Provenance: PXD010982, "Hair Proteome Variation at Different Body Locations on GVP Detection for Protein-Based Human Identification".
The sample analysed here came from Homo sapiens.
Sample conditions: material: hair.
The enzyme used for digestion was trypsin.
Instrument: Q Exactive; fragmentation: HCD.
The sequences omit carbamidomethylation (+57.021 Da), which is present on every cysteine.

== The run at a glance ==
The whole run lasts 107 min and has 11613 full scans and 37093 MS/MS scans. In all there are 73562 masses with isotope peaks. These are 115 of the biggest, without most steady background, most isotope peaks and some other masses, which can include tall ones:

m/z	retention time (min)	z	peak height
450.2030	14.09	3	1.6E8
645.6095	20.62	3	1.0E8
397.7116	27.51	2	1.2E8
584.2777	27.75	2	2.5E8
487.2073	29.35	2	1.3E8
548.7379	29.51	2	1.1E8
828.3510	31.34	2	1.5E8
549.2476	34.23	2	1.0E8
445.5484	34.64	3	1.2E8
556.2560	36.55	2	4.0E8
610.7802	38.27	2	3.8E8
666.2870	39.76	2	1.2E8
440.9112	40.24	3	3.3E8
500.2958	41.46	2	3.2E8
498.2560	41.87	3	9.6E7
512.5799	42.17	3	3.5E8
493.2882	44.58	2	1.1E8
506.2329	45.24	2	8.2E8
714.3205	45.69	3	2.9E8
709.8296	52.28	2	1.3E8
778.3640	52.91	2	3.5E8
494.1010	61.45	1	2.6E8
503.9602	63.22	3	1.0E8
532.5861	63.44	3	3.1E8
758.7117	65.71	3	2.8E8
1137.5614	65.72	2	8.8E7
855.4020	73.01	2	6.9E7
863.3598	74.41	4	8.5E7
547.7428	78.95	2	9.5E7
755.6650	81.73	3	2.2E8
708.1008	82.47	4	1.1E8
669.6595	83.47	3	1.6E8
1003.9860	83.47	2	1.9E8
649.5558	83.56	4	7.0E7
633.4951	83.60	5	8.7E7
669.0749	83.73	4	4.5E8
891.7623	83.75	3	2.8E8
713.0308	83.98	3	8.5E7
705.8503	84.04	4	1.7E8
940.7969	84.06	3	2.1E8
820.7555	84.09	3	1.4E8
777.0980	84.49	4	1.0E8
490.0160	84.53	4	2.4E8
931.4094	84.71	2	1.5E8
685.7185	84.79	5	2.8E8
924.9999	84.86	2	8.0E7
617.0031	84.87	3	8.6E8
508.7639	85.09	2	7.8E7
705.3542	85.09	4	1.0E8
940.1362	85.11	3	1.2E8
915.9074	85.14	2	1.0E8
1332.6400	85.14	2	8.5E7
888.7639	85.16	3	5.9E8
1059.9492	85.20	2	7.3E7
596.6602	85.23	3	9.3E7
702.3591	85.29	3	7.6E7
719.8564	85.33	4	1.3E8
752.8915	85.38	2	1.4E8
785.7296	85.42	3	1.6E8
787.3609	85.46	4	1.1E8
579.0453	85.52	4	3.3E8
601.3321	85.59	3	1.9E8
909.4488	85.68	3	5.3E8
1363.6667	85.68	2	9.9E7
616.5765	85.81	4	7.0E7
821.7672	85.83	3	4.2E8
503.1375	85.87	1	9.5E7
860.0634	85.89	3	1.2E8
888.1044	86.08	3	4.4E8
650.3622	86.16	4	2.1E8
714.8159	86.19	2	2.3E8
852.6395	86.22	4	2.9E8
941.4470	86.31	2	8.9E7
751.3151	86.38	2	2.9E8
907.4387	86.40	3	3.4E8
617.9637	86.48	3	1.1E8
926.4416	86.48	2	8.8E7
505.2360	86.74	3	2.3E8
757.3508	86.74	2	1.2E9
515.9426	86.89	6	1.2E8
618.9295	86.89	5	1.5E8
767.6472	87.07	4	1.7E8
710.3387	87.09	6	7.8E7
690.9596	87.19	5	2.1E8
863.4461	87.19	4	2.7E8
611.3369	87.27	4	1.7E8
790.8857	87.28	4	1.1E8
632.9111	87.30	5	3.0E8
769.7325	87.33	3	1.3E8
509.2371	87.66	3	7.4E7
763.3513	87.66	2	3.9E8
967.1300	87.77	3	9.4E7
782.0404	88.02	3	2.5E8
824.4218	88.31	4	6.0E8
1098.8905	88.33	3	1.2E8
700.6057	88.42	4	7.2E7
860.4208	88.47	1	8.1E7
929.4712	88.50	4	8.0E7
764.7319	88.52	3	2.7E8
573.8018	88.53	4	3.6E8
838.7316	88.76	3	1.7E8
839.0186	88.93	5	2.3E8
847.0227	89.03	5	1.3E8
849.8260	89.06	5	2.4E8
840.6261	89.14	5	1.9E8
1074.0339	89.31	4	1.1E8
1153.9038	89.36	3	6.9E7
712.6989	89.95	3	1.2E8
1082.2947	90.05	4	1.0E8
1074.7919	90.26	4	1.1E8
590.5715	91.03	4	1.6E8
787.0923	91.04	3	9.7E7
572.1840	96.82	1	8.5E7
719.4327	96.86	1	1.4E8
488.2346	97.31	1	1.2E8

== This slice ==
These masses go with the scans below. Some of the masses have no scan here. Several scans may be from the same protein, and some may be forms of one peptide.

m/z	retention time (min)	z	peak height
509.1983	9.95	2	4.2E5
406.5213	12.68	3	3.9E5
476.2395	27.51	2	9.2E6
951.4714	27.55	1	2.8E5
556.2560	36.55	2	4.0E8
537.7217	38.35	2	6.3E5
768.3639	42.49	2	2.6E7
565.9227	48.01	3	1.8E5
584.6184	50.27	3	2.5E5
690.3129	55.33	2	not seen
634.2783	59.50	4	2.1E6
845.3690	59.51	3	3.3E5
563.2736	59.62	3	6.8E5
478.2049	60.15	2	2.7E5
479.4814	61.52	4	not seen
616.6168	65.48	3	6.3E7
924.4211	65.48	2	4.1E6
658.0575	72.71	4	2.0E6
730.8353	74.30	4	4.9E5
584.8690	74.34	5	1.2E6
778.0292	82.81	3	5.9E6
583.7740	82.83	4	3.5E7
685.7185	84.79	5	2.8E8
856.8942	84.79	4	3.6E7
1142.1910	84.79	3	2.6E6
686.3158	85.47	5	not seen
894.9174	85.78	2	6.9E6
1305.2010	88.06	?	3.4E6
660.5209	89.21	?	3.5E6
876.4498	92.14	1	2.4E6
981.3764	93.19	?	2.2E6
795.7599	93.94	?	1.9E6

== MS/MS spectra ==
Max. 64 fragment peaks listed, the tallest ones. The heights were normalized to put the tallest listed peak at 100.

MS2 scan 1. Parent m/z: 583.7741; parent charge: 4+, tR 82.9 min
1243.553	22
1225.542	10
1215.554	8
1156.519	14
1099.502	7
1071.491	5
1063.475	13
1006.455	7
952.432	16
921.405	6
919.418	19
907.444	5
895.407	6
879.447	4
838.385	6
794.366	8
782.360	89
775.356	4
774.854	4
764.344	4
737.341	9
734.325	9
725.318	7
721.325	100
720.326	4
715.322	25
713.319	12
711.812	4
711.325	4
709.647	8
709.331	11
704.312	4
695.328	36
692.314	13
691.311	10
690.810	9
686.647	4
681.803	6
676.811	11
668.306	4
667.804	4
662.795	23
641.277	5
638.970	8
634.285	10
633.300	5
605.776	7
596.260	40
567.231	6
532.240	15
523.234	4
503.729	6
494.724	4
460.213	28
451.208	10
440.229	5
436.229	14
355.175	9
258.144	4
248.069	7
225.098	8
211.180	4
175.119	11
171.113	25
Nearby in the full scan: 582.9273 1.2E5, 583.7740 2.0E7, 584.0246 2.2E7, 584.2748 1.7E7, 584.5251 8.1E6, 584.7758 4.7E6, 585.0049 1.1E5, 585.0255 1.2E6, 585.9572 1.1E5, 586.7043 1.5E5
Possible sequences:
1) GISCYRGLTGGFGSHSVCGGFR (0.99)
Source protein: Keratin, type II cuticular Hb6 (KRT86, O43790) (or a close relative)
Peak identities:
  721.325 y20³⁺
  782.360 y7
  596.260 y5
  695.328 y6
  460.213 y8²⁺
  171.113 b2
  662.795 y13²⁺
  919.418 y8
  532.240 y10²⁺
  436.229 y4
  692.314 y19³⁺
  1063.475 y10
  713.319 y14²⁺
  175.119 y1
  634.285 y12²⁺
  451.208 y8-H2O²⁺
  737.341 b6
  638.970 y18³⁺
  225.098 internal-SH
  794.366 b7
  605.776 y11²⁺
  248.069 internal-SC
  1006.455 y9
  503.729 y9²⁺
  567.231 internal-SCYR
  907.444 b8
  764.344 y7-H2O
  879.447 a8
  494.724 y9-H2O²⁺
  523.234 y10-H2O²⁺
  704.312 y14-H2O²⁺
  258.144 b3

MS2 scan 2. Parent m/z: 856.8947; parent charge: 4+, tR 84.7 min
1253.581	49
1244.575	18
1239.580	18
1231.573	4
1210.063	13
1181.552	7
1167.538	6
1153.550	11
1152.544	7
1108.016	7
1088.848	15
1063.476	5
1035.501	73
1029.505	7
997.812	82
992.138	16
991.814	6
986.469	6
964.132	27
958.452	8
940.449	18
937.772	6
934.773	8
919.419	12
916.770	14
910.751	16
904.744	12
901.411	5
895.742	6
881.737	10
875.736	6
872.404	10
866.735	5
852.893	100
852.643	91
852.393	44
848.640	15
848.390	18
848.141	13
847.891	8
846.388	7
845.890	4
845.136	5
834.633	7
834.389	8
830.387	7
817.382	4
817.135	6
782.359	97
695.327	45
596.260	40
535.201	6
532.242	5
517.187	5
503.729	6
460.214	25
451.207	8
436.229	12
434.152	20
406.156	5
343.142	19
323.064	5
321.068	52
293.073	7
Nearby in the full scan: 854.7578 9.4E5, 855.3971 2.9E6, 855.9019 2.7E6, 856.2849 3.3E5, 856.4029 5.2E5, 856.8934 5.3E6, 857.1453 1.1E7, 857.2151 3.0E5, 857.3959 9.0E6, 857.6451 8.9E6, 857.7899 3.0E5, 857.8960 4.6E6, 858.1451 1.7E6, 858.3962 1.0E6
Against scan 1, this peptide measures about 1092.48 Da heavier. The peaks in common include that scan's y5, y6, y7, y8, y8²⁺, y9²⁺, y10 and y10²⁺.
Possible sequences:
1) CCITAAPYRGISCYRGLTGGFGSHSVCGGFR (0.99)
Source protein: Keratin, type II cuticular Hb6 (KRT86, O43790) (or a close relative)
Peak identities:
  852.893 parent-NH3⁴⁺ iso1
  782.359 y7
  852.643 parent-NH3⁴⁺
  997.812 y28³⁺
  1035.501 y29³⁺
  321.068 b2
  1253.581 b23²⁺
  695.327 y6
  852.393 parent-H2O⁴⁺
  596.260 y5
  964.132 y27³⁺
  460.214 y8²⁺
  434.152 b3
  1244.575 y23²⁺
  940.449 y26³⁺
  910.751 b25³⁺
  1088.848 y30³⁺
  916.770 y25³⁺
  1210.063 b22²⁺
  436.229 y4
  919.419 y8
  881.737 b24³⁺
  451.207 y8-H2O²⁺
  293.073 a2
  1181.552 b21²⁺
  1108.016 b20²⁺
  535.201 b4
  503.729 y9²⁺
  901.411 y8-H2O
  532.242 y10²⁺
  517.187 b4-H2O
  1063.476 y10
  406.156 a3

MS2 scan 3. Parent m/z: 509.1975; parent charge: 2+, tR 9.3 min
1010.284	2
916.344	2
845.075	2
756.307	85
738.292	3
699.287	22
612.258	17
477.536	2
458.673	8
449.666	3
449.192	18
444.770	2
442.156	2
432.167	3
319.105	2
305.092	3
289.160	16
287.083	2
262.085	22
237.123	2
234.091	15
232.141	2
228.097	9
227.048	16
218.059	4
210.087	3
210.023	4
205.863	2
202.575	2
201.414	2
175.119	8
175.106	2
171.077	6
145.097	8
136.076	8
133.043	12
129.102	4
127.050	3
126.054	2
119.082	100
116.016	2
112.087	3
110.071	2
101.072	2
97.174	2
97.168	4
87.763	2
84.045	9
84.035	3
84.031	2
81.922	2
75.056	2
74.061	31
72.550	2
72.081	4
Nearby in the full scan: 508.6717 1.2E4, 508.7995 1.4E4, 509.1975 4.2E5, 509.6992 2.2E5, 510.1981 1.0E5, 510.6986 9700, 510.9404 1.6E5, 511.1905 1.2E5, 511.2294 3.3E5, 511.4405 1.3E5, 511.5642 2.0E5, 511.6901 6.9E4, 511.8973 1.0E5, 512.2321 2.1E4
Possible sequences:
1) TCGSYCGGR (0.99)
Source protein: Keratin, type II cuticular Hb6 (KRT86, O43790) (or a close relative)
Peak identities:
  756.307 y7
  74.061 a1
  699.287 y6
  262.085 b2
  449.192 y4
  612.258 y5
  289.160 y3
  234.091 a2
  133.043 imm. C(cam)
  458.673 y8²⁺
  175.119 y1
  136.076 imm. Y
  218.059 internal-CG
  432.167 y4-NH3
  305.092 internal-CGS
  449.666 y8-H2O²⁺
  112.087 imm. R-NH3
  738.292 y7-H2O
  916.344 y8
  319.105 b3
  232.141 y2
  287.083 internal-CGS-H2O

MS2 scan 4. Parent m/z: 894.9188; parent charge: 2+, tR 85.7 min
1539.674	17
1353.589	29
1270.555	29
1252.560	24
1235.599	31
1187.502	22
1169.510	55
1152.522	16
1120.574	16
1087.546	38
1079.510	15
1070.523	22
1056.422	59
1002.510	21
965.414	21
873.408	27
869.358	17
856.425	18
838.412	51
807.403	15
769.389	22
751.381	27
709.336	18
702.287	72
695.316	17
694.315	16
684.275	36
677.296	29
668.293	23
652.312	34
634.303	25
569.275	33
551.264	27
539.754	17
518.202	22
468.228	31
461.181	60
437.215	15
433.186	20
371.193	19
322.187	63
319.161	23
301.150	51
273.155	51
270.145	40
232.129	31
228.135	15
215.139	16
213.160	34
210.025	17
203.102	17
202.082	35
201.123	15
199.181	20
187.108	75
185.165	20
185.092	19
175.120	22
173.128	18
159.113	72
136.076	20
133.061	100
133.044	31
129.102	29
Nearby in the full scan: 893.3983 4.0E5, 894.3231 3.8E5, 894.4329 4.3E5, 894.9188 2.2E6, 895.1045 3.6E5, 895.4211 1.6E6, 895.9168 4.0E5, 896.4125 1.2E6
Possible sequences:
1) SGGVCGPSPPCITTVSVN (0.99)
Source protein: Keratin, type II cuticular Hb6 (KRT86, O43790) (or a close relative)
Peak identities:
  133.061 y1
  702.287 b8
  461.181 b5
  1056.422 b11
  1169.510 b12
  301.150 b4
  273.155 a4
  1087.546 y10
  684.275 b8-H2O
  202.082 b3
  652.312 internal-PSPPCI
  569.275 internal-PPCIT
  468.228 internal-PPCI
  232.129 y2
  133.044 imm. C(cam)
  1353.589 b14-H2O
  1270.555 b13
  319.161 y3
  1070.523 y10-NH3
  518.202 b6
  433.186 a5

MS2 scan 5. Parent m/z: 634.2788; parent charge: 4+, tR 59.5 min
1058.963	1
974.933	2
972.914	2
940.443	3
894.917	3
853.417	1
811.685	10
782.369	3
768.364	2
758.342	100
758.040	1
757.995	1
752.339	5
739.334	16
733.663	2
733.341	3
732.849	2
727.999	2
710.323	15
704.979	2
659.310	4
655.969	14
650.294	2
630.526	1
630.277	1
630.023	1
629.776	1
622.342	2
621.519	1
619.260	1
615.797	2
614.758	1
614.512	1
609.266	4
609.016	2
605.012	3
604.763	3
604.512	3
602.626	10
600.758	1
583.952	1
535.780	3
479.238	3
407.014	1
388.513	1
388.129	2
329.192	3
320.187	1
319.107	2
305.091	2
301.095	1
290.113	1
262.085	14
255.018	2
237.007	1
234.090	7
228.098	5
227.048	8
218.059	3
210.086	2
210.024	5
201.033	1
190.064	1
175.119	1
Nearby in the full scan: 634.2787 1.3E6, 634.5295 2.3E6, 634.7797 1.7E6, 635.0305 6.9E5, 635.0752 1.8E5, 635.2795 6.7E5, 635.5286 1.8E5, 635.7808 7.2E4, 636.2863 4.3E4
Against scan 3, the neutral mass is about 1516.71 Da heavier. The peaks in common include scan 3's b2, b3 and y1.
Possible sequences:
1) TCGSYCGGRAFSCISACGPRPGR (0.99)
Source protein: Keratin, type II cuticular Hb6 (KRT86, O43790) (or a close relative)
Peak identities:
  758.342 y21³⁺
  739.334 y20³⁺
  710.323 y19³⁺
  655.969 y18³⁺
  262.085 b2
  602.626 y17³⁺
  811.685 y22³⁺
  234.090 a2
  659.310 y12²⁺
  609.266 y22⁴⁺ iso1
  894.917 y17-NH3²⁺
  218.059 internal-CG
  329.192 y3
  479.238 y9²⁺
  782.369 y7-NH3
  535.780 y10²⁺
  940.443 y9-NH3
  974.933 y18-NH3²⁺
  305.091 internal-CGS
  768.364 y14²⁺
  319.107 b3
  609.016 y22⁴⁺
  622.342 y6-NH3
  615.797 y11²⁺
  388.129 b4-H2O
  732.849 y13²⁺
  175.119 y1
  630.277 parent-NH3⁴⁺ iso1
  853.417 y8-NH3
  629.776 parent-H2O⁴⁺
  630.526 parent-NH3⁴⁺ iso2
  301.095 b3-H2O
  320.187 y6²⁺
  190.064 internal-CG-CO
  630.023 parent-NH3⁴⁺

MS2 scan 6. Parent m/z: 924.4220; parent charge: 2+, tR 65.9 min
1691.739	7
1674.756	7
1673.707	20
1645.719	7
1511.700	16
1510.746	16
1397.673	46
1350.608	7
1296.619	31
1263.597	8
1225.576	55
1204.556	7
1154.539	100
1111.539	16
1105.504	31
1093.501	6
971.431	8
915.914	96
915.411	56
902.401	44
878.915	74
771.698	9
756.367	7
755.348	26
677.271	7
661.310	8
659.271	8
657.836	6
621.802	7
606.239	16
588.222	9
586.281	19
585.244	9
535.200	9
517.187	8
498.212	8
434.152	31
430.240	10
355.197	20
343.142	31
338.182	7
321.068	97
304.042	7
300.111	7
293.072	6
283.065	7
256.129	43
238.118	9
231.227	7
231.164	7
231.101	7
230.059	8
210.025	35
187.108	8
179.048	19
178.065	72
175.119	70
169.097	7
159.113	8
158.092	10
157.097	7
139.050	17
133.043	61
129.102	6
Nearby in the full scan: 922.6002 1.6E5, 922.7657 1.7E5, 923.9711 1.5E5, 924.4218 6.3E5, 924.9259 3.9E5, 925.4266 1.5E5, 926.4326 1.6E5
Against scan 2, the neutral mass is about 1576.72 Da lighter. Shared peaks include that scan's b2, b3 and b4.
Possible sequences:
1) CCITAAPYRGISCYR (0.99)
Source protein: Keratin, type II cuticular Hb6 (KRT86, O43790) (or a close relative)
Peak identities:
  1154.539 y9-NH3
  321.068 b2
  915.914 parent-NH3²⁺
  175.119 y1
  133.043 a1
  915.411 parent-H2O²⁺
  1225.576 y10-NH3
  1397.673 y12-NH3
  434.152 b3
  1296.619 y11-NH3
  755.348 y6
  1673.707 b14
  586.281 y9²⁺
  606.239 b5
  1510.746 y13-NH3
  158.092 y1-NH3
  535.200 b4
  588.222 b5-H2O
  585.244 y4
  1263.597 b11
  517.187 b4-H2O
  498.212 y3
  659.271 b6-H2O
  621.802 y10²⁺
  677.271 b6
  1350.608 b12
  338.182 y2
  169.097 internal-AP
  1645.719 a14
  1093.501 b9
  293.072 a2

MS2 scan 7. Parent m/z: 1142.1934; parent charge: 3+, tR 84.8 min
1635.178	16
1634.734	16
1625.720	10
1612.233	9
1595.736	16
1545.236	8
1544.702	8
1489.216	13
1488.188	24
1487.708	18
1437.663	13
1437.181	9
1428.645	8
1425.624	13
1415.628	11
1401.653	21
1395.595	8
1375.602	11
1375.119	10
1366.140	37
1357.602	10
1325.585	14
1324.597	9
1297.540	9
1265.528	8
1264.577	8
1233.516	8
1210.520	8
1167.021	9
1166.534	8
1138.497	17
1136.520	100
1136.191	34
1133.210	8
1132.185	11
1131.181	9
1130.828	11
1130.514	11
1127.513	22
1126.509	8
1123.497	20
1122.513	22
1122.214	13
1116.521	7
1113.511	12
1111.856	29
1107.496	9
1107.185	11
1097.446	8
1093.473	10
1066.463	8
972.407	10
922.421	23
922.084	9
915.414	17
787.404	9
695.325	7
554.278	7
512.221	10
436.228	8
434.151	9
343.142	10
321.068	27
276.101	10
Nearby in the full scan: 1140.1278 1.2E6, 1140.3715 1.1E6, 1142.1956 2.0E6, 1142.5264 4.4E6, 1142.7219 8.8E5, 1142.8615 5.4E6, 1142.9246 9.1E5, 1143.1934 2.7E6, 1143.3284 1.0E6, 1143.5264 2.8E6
Same neutral mass as scan 2, in a different charge state and at about the same time. Recurring here: that scan's b2, b3, y4 and y6.
Possible sequences:
1) CCITAAPYRGISCYRGLTGGFGSHSVCGGFR (0.90)
Source protein: Keratin, type II cuticular Hb6 (KRT86, O43790) (or a close relative)
Peak identities:
  1136.520 parent-NH3³⁺
  1366.140 y25-NH3²⁺
  1136.191 parent-H2O³⁺
  321.068 b2
  1401.653 y26-NH3²⁺
  1487.708 y28-NH3²⁺
  915.414 b15²⁺
  1595.736 y16
  1425.624 y14
  1093.473 b9
  1625.720 b30²⁺
  434.151 b3
  1324.597 y13
  1437.181 y27-NH3²⁺
  1166.534 y22²⁺
  436.228 y4
  695.325 y6

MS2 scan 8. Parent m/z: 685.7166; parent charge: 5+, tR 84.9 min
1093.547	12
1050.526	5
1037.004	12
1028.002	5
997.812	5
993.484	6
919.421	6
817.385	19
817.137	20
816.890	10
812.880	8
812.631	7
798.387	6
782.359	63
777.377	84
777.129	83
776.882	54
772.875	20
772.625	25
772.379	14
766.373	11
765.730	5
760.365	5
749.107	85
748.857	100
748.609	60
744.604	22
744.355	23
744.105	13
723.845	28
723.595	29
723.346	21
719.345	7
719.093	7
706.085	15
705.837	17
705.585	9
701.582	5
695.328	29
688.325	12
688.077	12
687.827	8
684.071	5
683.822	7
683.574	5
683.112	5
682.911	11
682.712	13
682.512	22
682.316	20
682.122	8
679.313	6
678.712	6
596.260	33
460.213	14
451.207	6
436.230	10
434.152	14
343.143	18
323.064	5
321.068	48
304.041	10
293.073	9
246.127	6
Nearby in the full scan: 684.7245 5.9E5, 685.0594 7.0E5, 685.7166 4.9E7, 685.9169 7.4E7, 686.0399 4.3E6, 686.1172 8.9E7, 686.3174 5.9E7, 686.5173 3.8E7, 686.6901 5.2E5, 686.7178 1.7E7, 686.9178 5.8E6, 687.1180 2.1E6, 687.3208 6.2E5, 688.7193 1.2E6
Same neutral mass as scan 2, at another charge and at about the same time. Recurring here: scan 2's b3, y4, y5, y6, y7, y8, y8²⁺ and y28³⁺.
Possible sequences:
1) CCITAAPYRGISCYRGLTGGFGSHSVCGGFR (0.90)
Source protein: Keratin, type II cuticular Hb6 (KRT86, O43790) (or a close relative)
Peak identities:
  782.359 y7
  321.068 b2
  596.260 y5
  695.328 y6
  682.512 parent-NH3⁵⁺ iso1
  682.316 parent-NH3⁵⁺
  434.152 b3
  460.213 y8²⁺
  682.712 parent-NH3⁵⁺ iso2
  682.911 parent-NH3⁵⁺ iso3
  436.230 y4
  293.073 a2
  451.207 y8-H2O²⁺
  919.421 y8
  997.812 y28³⁺

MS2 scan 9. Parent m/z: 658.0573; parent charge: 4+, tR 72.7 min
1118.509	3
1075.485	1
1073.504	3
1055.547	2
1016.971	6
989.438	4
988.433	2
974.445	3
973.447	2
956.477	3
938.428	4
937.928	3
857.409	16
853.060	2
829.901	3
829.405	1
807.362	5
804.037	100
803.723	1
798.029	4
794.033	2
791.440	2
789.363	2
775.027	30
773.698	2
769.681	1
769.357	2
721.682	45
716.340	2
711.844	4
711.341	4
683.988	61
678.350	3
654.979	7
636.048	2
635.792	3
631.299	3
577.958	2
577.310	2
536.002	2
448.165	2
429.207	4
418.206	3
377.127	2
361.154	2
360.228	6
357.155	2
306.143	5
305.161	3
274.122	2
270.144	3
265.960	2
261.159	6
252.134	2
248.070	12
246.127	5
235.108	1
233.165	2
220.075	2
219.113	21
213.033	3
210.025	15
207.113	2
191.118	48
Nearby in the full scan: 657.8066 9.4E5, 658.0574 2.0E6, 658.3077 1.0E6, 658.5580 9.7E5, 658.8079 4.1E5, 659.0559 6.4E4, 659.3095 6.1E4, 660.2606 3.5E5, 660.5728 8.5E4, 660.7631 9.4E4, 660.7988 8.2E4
Possible sequences:
1) AFSCISACGPRPGRCCITAAPYR at M+1 (0.99)
Source protein: Keratin, type II cuticular Hb6 (KRT86, O43790) (or a close relative)
Peak identities:
  804.037 y21³⁺
  683.988 y18³⁺
  191.118 a2
  721.682 y19³⁺
  775.027 y20³⁺
  219.113 b2
  248.070 internal-SC
  654.979 y17³⁺
  1016.971 y18-NH3²⁺
  246.127 internal-CI-CO
  306.143 b3
  938.428 y16-NH3²⁺ iso1
  711.844 y12²⁺ iso1
  711.341 y12²⁺
  678.350 y6
  418.206 y3-NH3
  937.928 y16-NH3²⁺
  1073.504 y19-NH3²⁺
  631.299 y16³⁺
  829.901 y14-NH3²⁺ iso1
  577.958 y15³⁺
  853.060 y22³⁺
  207.113 internal-FS-CO
  361.154 internal-SCI
  220.075 internal-SC-CO
  448.165 b4-H2O
  973.447 y17-NH3²⁺
  274.122 internal-CI
  791.440 y7
  577.310 y5
  235.108 internal-FS
  829.405 y14-NH3²⁺

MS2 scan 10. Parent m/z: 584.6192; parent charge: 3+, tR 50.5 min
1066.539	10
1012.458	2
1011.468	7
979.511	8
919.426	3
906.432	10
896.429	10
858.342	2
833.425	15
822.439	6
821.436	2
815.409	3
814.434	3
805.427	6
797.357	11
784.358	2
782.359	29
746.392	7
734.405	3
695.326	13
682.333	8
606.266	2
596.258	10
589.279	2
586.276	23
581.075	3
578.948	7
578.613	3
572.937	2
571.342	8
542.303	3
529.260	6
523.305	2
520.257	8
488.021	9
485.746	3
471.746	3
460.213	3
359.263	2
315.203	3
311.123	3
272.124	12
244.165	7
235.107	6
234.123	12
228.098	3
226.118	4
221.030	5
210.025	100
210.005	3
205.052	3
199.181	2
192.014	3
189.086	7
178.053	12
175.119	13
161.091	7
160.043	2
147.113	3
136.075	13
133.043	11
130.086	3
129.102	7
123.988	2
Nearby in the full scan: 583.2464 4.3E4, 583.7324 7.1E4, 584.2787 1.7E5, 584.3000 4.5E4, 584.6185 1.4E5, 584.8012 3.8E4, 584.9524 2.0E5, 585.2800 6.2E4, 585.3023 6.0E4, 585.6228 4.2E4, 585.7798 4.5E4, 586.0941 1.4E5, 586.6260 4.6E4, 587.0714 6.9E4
Relative to scan 1, the neutral mass is about 580.23 Da lighter. The peaks in common include that scan's y1, y5, y6, y7, y8 and y8²⁺.
Possible sequences:
1) RGLTGGFGSHSVCGGFR (0.90)
Source protein: Keratin, type II cuticular Hb6 (KRT86, O43790) (or a close relative)
Peak identities:
  782.359 y7
  833.425 b9
  695.326 y6
  175.119 y1
  133.043 imm. C(cam)
  596.258 y5
  520.257 b11-H2O²⁺
  746.392 b8
  529.260 b11²⁺
  805.427 a9
  919.426 y8
  485.746 b10²⁺
  578.613 parent-H2O³⁺
  542.303 b6
  460.213 y8²⁺
  815.409 b9-H2O

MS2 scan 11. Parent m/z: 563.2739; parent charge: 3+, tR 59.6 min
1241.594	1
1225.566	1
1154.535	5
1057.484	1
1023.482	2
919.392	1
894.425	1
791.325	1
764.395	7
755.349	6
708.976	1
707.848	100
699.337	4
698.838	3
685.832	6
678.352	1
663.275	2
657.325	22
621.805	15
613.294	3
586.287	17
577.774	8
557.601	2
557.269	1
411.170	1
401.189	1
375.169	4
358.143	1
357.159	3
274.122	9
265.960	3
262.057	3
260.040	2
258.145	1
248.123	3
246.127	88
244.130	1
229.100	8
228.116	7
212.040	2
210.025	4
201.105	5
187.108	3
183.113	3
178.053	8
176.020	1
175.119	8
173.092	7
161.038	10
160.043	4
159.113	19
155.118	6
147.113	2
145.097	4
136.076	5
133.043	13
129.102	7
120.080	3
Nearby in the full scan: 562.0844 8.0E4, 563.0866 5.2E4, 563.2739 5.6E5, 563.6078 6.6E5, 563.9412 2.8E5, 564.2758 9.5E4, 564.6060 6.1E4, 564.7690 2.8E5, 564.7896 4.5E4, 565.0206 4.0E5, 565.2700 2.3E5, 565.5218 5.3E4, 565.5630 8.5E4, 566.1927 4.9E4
Compared with scan 6, the neutral mass is about 160.03 Da lighter. Recurring here: scan 6's y1, y6, y9²⁺ and y10²⁺. Moved by the same mass: that scan's b3 to 274.122 (b2 here), b4 to 375.169 (b3 here).
Possible sequences:
1) CITAAPYRGISCYR (0.99)
Source protein: Keratin, type II cuticular Hb6 (KRT86, O43790) (or a close relative)
Peak identities:
  707.848 y12²⁺
  246.127 a2
  657.325 y11²⁺
  586.287 y9²⁺
  621.805 y10²⁺
  133.043 a1
  274.122 b2
  175.119 y1
  577.774 y9-NH3²⁺
  173.092 internal-TA
  764.395 y13²⁺
  755.349 y6
  136.076 imm. Y
  1154.535 y9-NH3
  375.169 b3
  145.097 internal-TA-CO
  699.337 y12-NH3²⁺
  613.294 y10-NH3²⁺
  357.159 b3-H2O
  698.838 y12-H2O²⁺
  557.601 parent-NH3³⁺
  557.269 parent-H2O³⁺
  1057.484 y8-NH3
  894.425 y7-NH3
  1225.566 y10-NH3
  244.130 internal-TAA
  258.145 internal-GIS

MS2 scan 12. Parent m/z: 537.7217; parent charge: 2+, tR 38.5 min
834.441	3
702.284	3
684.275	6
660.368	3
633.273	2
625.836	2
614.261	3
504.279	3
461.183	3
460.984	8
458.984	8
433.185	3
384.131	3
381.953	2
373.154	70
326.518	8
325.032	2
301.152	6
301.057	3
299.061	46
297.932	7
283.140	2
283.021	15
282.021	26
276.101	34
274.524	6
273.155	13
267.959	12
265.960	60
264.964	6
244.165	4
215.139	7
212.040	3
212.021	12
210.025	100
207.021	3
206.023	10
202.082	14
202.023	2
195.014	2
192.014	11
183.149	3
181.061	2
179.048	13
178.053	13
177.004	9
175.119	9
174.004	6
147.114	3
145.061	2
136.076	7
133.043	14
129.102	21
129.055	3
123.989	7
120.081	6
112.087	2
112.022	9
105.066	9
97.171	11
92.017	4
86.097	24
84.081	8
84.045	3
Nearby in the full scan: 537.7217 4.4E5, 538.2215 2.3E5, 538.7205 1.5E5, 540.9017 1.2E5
Compared with scan 4, the neutral mass is about 714.39 Da lighter. The peaks in common include that scan's b3, b4, b5 and b8. Moved by the same mass: that scan's y10 to 373.154 (y3 here).
Possible sequences:
1) SGGVCGPSPPC (0.99)
Source protein: Keratin, type II cuticular Hb6 (KRT86, O43790) (or a close relative)
Peak identities:
  373.154 y3
  276.101 y2
  202.082 b3
  133.043 imm. C(cam)
  179.048 y1
  273.155 a4
  684.275 b8-H2O
  301.152 b4
  614.261 y6
  461.183 b5
  433.185 a5
  702.284 b8
  283.140 b4-H2O
  145.061 b2

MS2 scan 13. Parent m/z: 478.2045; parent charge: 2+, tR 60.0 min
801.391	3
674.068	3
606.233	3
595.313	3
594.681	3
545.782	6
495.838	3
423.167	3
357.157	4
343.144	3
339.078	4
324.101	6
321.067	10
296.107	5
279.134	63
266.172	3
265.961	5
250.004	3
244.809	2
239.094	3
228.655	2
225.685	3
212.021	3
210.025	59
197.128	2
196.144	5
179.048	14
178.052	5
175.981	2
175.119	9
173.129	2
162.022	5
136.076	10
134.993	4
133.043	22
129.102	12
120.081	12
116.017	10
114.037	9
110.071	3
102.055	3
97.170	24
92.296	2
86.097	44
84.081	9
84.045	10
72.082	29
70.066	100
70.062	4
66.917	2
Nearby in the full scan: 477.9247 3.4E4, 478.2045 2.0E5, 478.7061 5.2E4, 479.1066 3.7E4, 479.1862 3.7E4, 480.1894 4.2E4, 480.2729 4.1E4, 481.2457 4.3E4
Possible sequences: unidentified

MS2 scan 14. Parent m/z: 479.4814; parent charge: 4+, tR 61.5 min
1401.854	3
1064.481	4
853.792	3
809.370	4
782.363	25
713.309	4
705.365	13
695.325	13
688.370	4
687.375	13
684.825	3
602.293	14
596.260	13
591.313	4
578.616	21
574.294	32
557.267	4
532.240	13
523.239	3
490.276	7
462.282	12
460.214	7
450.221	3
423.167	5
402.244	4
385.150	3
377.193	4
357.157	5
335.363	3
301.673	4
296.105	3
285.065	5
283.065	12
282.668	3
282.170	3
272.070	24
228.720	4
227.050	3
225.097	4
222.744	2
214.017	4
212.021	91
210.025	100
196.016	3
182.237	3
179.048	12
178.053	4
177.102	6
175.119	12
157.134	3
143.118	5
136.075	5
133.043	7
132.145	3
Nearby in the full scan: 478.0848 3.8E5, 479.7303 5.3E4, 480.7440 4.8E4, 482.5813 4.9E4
Compared with scan 10, the neutral mass is about 163.06 Da heavier. The peaks in common include scan 10's y1, y5, y6, y7 and y8²⁺. Shifted by that mass: scan 10's b6 to 705.365 (b7 here).
Possible sequences:
1) YRGLTGGFGSHSVCGGFR (0.99)
Source protein: Keratin, type II cuticular Hb6 (KRT86, O43790) (or a close relative)
Peak identities:
  574.294 b5-NH3
  782.363 y7
  532.240 y10²⁺
  695.325 y6
  705.365 b7
  596.260 y5
  175.119 y1
  462.282 a4
  460.214 y8²⁺
  133.043 imm. C(cam)
  490.276 b4
  136.075 imm. Y
  377.193 b3
  523.239 y10-H2O²⁺

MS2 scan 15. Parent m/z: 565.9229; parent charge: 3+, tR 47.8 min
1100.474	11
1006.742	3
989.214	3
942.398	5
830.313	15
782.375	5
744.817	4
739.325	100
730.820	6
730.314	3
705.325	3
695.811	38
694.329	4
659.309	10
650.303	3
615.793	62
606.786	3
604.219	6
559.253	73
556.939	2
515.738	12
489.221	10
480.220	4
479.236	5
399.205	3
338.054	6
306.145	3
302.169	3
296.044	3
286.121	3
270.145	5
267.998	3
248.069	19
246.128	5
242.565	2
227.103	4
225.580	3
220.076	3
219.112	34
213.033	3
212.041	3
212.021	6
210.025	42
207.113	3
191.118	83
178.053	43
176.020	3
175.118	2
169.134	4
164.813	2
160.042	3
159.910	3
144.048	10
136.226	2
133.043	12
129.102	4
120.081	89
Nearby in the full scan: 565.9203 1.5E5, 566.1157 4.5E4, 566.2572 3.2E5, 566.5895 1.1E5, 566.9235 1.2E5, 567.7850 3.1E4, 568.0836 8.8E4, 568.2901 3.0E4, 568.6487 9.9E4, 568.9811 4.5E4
Possible sequences:
1) AFSCISACGPRPGRC (0.99)
Source protein: Keratin, type II cuticular Hb6 (KRT86, O43790) (or a close relative)
Peak identities:
  739.325 y13²⁺
  120.081 imm. F
  191.118 a2
  559.253 y10²⁺
  615.793 y11²⁺
  695.811 y12²⁺
  219.112 b2
  248.069 internal-SC
  133.043 imm. C(cam)
  515.738 y9²⁺
  1100.474 y10-NH3
  489.221 y4
  730.820 y13-NH3²⁺
  942.398 y8-NH3
  782.375 y7-NH3
  480.220 y8²⁺
  606.786 y11-H2O²⁺
  730.314 y13-H2O²⁺
  220.076 internal-SC-CO
  306.145 b3

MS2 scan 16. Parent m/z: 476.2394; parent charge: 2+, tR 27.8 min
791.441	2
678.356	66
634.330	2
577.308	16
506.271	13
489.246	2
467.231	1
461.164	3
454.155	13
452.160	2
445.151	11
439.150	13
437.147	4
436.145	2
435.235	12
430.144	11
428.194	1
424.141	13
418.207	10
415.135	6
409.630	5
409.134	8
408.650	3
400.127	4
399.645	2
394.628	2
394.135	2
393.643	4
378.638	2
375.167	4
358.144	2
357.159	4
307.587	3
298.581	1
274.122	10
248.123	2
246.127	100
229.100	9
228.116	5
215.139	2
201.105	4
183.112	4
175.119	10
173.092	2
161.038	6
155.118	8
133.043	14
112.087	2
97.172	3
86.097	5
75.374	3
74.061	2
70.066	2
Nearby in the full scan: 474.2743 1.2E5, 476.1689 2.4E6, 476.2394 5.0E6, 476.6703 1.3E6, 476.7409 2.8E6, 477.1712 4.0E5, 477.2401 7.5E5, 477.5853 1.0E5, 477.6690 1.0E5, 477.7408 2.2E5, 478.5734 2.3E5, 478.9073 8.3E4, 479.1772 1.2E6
Against scan 11, this peptide measures about 736.34 Da lighter. Recurring here: scan 11's b2, b3 and y1.
Possible sequences:
1) CITAAPYR (0.99)
Source protein: Keratin, type II cuticular Hb6 (KRT86, O43790) (or a close relative)
Peak identities:
  246.127 a2
  678.356 y6
  577.308 y5
  133.043 a1
  506.271 y4
  435.235 y3
  175.119 y1
  274.122 b2
  418.207 y3-NH3
  86.097 imm. L/I
  375.167 b3
  357.159 b3-H2O
  489.246 y4-NH3
  173.092 internal-TA
  70.066 imm. P
  791.441 y7
  74.061 imm. T
  112.087 imm. R-NH3
  215.139 internal-IT
  467.231 parent-H2O²⁺
  428.194 b4-H2O

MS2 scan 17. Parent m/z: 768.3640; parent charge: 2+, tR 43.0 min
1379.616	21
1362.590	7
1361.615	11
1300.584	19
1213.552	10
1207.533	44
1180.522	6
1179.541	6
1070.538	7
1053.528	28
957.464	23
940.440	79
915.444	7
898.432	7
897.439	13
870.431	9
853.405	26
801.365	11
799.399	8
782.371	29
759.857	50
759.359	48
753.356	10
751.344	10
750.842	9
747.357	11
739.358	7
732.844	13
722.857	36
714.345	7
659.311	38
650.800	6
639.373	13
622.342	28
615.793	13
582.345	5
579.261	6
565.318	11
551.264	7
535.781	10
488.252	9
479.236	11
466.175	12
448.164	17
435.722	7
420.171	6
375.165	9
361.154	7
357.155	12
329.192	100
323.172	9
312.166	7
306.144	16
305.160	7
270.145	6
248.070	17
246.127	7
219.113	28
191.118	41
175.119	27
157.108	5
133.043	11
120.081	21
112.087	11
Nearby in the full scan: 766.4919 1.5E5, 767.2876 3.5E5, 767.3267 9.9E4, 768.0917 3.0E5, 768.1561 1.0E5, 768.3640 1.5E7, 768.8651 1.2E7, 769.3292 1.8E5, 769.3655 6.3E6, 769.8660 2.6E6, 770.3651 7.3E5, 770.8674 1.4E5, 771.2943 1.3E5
Relative to scan 15, the neutral mass is about 160.03 Da lighter. Shared peaks include scan 15's b2 and b3. Shifted by that mass, divided by the ion's charge: scan 15's y4 to 329.192 (y3 here), y9²⁺ to 435.722 (y8²⁺ here), y10²⁺ to 479.236 (y9²⁺ here), y11²⁺ to 535.781 (y10²⁺ here), y12²⁺ to 615.793 (y11²⁺ here).
Possible sequences:
1) AFSCISACGPRPGR (0.99)
Source protein: Keratin, type II cuticular Hb6 (KRT86, O43790) (or a close relative)
Peak identities:
  329.192 y3
  940.440 y9-NH3
  759.857 parent-NH3²⁺
  759.359 parent-H2O²⁺
  1207.533 b11
  191.118 a2
  659.311 y12²⁺
  782.371 y7-NH3
  219.113 b2
  622.342 y6-NH3
  1053.528 y10-NH3
  175.119 y1
  853.405 y8-NH3
  957.464 y9
  120.081 imm. F
  1300.584 y12-NH3
  248.070 internal-SC
  448.164 b4-H2O
  306.144 b3
  639.373 y6
  732.844 y13²⁺
  615.793 y11²⁺
  466.175 b4
  565.318 y5-NH3
  133.043 imm. C(cam)
  112.087 imm. R-NH3
  1361.615 b13
  479.236 y9²⁺
  1213.552 y11-NH3
  535.781 y10²⁺
  870.431 y8
  799.399 y7
  312.166 y3-NH3
  551.264 a5
  435.722 y8²⁺
  1070.538 y10
  361.154 internal-SCI
  650.800 y12-NH3²⁺
  1179.541 a11
  579.261 b5
  582.345 y5
  157.108 y1-H2O

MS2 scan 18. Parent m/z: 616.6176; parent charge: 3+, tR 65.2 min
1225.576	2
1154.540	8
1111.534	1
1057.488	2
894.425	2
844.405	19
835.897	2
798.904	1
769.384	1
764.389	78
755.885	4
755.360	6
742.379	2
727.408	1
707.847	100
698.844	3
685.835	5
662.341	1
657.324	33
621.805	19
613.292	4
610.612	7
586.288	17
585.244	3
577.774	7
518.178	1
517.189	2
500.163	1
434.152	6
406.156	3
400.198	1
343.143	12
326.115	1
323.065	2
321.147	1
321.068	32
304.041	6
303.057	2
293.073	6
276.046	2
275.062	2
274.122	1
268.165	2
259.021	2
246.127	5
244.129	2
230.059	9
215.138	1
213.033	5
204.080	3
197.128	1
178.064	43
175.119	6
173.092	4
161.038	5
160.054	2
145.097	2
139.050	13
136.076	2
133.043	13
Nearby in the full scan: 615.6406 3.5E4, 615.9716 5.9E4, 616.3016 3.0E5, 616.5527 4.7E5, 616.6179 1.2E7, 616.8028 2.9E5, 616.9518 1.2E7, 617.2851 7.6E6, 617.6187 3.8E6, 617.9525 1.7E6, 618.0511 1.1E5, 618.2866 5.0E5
Same neutral mass as scan 6, in a different charge state. Recurring here: scan 6's b2, b3, y1, y4, y9²⁺ and y10²⁺.
Possible sequences:
1) CCITAAPYRGISCYR (0.99)
Source protein: Keratin, type II cuticular Hb6 (KRT86, O43790) (or a close relative)
Peak identities:
  707.847 y12²⁺
  764.389 y13²⁺
  657.324 y11²⁺
  321.068 b2
  621.805 y10²⁺
  844.405 y14²⁺
  586.288 y9²⁺
  133.043 a1
  1154.540 y9-NH3
  577.774 y9-NH3²⁺
  610.612 parent-H2O³⁺
  434.152 b3
  293.073 a2
  175.119 y1
  246.127 internal-CI-CO
  173.092 internal-TA
  613.292 y10-NH3²⁺
  698.844 y12-H2O²⁺
  585.244 y4
  406.156 a3
  835.897 y14-NH3²⁺
  136.076 imm. Y
  303.057 b2-H2O
  894.425 y7-NH3
  1225.576 y10-NH3
  145.097 internal-TA-CO
  1057.488 y8-NH3
  517.189 b4-H2O
  244.129 internal-TAA
  215.138 internal-IT
  197.128 internal-IT-H2O
  274.122 internal-CI

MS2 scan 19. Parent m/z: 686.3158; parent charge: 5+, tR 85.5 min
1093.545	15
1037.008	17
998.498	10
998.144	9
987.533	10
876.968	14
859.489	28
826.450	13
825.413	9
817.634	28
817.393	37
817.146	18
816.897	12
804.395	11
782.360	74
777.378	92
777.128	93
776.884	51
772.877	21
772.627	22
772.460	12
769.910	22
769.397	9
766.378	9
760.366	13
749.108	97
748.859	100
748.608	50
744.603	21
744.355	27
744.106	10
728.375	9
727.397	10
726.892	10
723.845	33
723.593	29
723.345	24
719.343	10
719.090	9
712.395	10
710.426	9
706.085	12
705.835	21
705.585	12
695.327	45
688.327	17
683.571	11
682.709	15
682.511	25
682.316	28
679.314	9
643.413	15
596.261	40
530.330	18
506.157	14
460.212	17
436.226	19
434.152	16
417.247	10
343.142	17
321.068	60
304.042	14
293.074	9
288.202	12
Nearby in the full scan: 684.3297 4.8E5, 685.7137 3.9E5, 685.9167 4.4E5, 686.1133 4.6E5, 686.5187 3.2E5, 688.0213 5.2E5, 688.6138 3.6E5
Possible sequences:
1) CCITAAPYRGISCYRGLTGGFGSHSVCGGFR at M+3 (0.60)
2) something else (0.40)
Source protein: Keratin, type II cuticular Hb6 (KRT86, O43790) (or a close relative), if the peptide is right
Peak identities:
  782.360 y7
  321.068 b2
  695.327 y6
  596.261 y5
  682.316 parent-NH3⁵⁺
  682.511 parent-NH3⁵⁺ iso1
  436.226 y4
  460.212 y8²⁺
  434.152 b3
  682.709 parent-NH3⁵⁺ iso2
  293.074 a2

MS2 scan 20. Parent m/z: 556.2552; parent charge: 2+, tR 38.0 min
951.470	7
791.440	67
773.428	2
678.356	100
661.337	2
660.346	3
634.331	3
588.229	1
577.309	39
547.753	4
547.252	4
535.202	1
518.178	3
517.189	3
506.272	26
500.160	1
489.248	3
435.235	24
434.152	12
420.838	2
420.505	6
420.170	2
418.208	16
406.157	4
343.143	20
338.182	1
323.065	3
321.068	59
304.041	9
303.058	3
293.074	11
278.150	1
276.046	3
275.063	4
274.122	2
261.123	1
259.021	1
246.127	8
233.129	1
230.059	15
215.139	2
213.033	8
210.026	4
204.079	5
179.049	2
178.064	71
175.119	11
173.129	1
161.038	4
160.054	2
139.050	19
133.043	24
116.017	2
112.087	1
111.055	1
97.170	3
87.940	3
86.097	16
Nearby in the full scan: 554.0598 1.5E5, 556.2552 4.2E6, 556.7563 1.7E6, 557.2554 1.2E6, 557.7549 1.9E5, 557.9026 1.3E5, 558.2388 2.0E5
Relative to scan 16, the neutral mass is about 160.03 Da heavier. The peaks in common include scan 16's y1, y3, y4, y5, y6 and y7. Shifted by that mass: scan 16's b2 to 434.152 (b3 here), b3 to 535.202 (b4 here).
Possible sequences:
1) CCITAAPYR (0.99)
Source protein: Keratin, type II cuticular Hb6 (KRT86, O43790) (or a close relative)
Peak identities:
  678.356 y6
  791.440 y7
  321.068 b2
  577.309 y5
  506.272 y4
  133.043 a1
  435.235 y3
  86.097 imm. L/I
  418.208 y3-NH3
  434.152 b3
  175.119 y1
  293.074 a2
  246.127 internal-CI-CO
  951.470 y8
  547.753 parent-H2O²⁺ iso1
  406.157 a3
  547.252 parent-H2O²⁺
  303.058 b2-H2O
  489.248 y4-NH3
  517.189 b4-H2O
  660.346 y6-H2O
  773.428 y7-H2O
  274.122 internal-CI
  215.139 internal-IT
  112.087 imm. R-NH3
  261.123 internal-PY
  588.229 b5-H2O
  338.182 y2
  535.202 b4
  233.129 internal-PY-CO

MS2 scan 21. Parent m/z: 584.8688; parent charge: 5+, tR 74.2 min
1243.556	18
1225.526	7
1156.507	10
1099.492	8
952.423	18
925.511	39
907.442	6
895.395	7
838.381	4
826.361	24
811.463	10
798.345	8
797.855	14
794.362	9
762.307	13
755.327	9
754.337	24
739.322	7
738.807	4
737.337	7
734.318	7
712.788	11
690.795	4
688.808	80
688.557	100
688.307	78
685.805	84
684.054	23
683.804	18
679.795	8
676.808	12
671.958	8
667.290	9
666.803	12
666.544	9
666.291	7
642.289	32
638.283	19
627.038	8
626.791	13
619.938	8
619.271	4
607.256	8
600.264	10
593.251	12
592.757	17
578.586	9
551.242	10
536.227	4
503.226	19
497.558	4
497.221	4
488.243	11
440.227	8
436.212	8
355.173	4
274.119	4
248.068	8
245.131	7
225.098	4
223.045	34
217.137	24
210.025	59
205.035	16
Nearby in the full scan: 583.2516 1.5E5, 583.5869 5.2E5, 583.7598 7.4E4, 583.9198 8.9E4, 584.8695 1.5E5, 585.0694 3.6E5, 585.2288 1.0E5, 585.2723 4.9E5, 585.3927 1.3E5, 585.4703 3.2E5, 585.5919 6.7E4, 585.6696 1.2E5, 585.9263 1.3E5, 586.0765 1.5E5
Compared with scan 1, the neutral mass is about 588.24 Da heavier. Shared peaks include scan 1's b6, b7 and b8. Shifted by that mass, divided by the ion's charge: that scan's y8²⁺ to 754.337 (y14²⁺ here), y9²⁺ to 797.855 (y15²⁺ here), y10²⁺ to 826.361 (y16²⁺ here).
Possible sequences:
1) GISCYRGLTGGFGSHSVCGGFRAGSCGR (0.99)
Source protein: Keratin, type II cuticular Hb6 (KRT86, O43790) (or a close relative)
Peak identities:
  685.805 y13²⁺
  642.289 y12²⁺
  754.337 y14²⁺
  826.361 y16²⁺
  638.283 y19³⁺
  503.226 y14³⁺
  1243.556 y24-NH3²⁺
  592.757 y11²⁺
  797.855 y15²⁺
  626.791 b12-NH3²⁺
  676.808 y13-H2O²⁺
  551.242 y16³⁺
  600.264 y17³⁺
  794.362 b7
  671.958 y20³⁺
  607.256 y6
  737.337 b6
  907.442 b8
  619.271 y18³⁺
  536.227 y5

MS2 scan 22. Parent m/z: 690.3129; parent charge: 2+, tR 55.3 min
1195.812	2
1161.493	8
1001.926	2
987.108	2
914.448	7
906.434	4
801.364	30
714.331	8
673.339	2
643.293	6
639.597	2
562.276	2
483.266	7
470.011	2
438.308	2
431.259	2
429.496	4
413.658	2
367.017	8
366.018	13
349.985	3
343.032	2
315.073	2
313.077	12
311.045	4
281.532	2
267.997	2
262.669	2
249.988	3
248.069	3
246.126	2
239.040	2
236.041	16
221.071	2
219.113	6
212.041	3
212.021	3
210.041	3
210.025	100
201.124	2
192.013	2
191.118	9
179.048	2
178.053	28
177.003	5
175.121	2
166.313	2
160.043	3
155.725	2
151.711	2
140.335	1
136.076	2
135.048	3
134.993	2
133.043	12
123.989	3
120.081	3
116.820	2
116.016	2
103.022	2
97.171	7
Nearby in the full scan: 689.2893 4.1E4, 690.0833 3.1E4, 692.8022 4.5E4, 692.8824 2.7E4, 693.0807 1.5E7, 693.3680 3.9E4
Compared with scan 17, this peptide measures about 156.10 Da lighter. The peaks in common include scan 17's b2. Shifted by that mass: that scan's y6 to 483.266 (y5 here), y7 to 643.293 (y6 here), y8 to 714.331 (y7 here), y9 to 801.364 (y8 here), y10 to 914.448 (y9 here).
Possible sequences:
1) AFSCISACGPRPG (0.99)
Source protein: Keratin, type II cuticular Hb6 (KRT86, O43790) (or a close relative)
Peak identities:
  801.364 y8
  133.043 imm. C(cam)
  191.118 a2
  714.331 y7
  1161.493 y11
  914.448 y9
  483.266 y5
  219.113 b2
  643.293 y6
  120.081 imm. F

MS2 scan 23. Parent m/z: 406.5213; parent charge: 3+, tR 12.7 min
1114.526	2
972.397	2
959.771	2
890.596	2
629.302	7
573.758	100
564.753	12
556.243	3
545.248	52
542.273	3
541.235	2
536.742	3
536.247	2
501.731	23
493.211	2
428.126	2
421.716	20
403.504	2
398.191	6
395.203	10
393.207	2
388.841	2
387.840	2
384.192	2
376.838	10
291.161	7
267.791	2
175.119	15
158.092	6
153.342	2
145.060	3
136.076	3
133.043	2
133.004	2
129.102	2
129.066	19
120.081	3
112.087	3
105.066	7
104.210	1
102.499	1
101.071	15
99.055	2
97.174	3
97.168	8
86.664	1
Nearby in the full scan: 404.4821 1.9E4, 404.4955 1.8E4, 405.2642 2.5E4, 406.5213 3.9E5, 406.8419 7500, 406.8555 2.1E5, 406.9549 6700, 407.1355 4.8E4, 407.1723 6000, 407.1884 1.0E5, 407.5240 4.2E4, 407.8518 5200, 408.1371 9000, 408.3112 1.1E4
Possible sequences:
1) AGSCGRSFGYR (0.99)
Source protein: Keratin, type II cuticular Hb6 (KRT86, O43790) (or a close relative)
Peak identities:
  573.758 y10²⁺
  545.248 y9²⁺
  501.731 y8²⁺
  421.716 y7²⁺
  129.066 b2
  101.071 a2
  175.119 y1
  564.753 y10-H2O²⁺
  395.203 y3
  629.302 y5
  158.092 y1-NH3
  542.273 y4
  145.060 internal-GS
  136.076 imm. Y
  112.087 imm. R-NH3
  120.081 imm. F
  133.043 imm. C(cam)
  536.247 y9-H2O²⁺
  393.207 y6²⁺

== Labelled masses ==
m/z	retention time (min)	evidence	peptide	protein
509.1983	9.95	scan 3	TCGSYCGGR	KRT86 (or a close relative)
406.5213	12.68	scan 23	AGSCGRSFGYR	KRT86 (or a close relative)
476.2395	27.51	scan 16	CITAAPYR	KRT86 (or a close relative)
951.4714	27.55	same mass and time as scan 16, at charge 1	CITAAPYR	KRT86 (or a close relative)
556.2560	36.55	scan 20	CCITAAPYR	KRT86 (or a close relative)
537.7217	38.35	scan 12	SGGVCGPSPPC	KRT86 (or a close relative)
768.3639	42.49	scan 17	AFSCISACGPRPGR	KRT86 (or a close relative)
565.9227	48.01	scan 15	AFSCISACGPRPGRC	KRT86 (or a close relative)
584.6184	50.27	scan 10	RGLTGGFGSHSVCGGFR	KRT86 (or a close relative)
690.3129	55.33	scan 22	AFSCISACGPRPG	KRT86 (or a close relative)
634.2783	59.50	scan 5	TCGSYCGGRAFSCISACGPRPGR	KRT86 (or a close relative)
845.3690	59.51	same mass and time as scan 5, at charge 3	TCGSYCGGRAFSCISACGPRPGR	KRT86 (or a close relative)
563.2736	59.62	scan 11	CITAAPYRGISCYR	KRT86 (or a close relative)
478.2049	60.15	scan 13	unlabelled	-
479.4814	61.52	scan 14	YRGLTGGFGSHSVCGGFR	KRT86 (or a close relative)
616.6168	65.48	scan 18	CCITAAPYRGISCYR	KRT86 (or a close relative)
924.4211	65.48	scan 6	CCITAAPYRGISCYR	KRT86 (or a close relative)
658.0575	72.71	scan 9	AFSCISACGPRPGRCCITAAPYR at M+1	KRT86 (or a close relative)
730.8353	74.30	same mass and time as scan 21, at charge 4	GISCYRGLTGGFGSHSVCGGFRAGSCGR	KRT86 (or a close relative)
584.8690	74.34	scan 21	GISCYRGLTGGFGSHSVCGGFRAGSCGR	KRT86 (or a close relative)
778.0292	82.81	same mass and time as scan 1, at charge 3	GISCYRGLTGGFGSHSVCGGFR	KRT86 (or a close relative)
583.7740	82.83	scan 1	GISCYRGLTGGFGSHSVCGGFR	KRT86 (or a close relative)
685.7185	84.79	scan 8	CCITAAPYRGISCYRGLTGGFGSHSVCGGFR	KRT86 (or a close relative)
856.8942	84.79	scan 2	CCITAAPYRGISCYRGLTGGFGSHSVCGGFR	KRT86 (or a close relative)
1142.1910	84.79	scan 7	CCITAAPYRGISCYRGLTGGFGSHSVCGGFR	KRT86 (or a close relative)
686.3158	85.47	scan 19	CCITAAPYRGISCYRGLTGGFGSHSVCGGFR at M+3 (uncertain)	KRT86 (or a close relative), if the peptide is right
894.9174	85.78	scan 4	SGGVCGPSPPCITTVSVN	KRT86 (or a close relative)
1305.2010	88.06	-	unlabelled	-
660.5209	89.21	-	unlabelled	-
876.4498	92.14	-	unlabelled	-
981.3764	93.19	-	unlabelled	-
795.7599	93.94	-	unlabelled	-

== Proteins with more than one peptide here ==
- Scans 1, 2, 3, 4, 5, 6, 7, 8, 9, 10, 11, 12, 14, 15, 16, 17, 18, 20, 21, 22 and 23: 18 peptides of Keratin, type II cuticular Hb6 (KRT86, O43790). These scans cover residues 2-84 of its 486 residues. 16 of the peptides could also come from a close relative. Scan 19 may belong here too.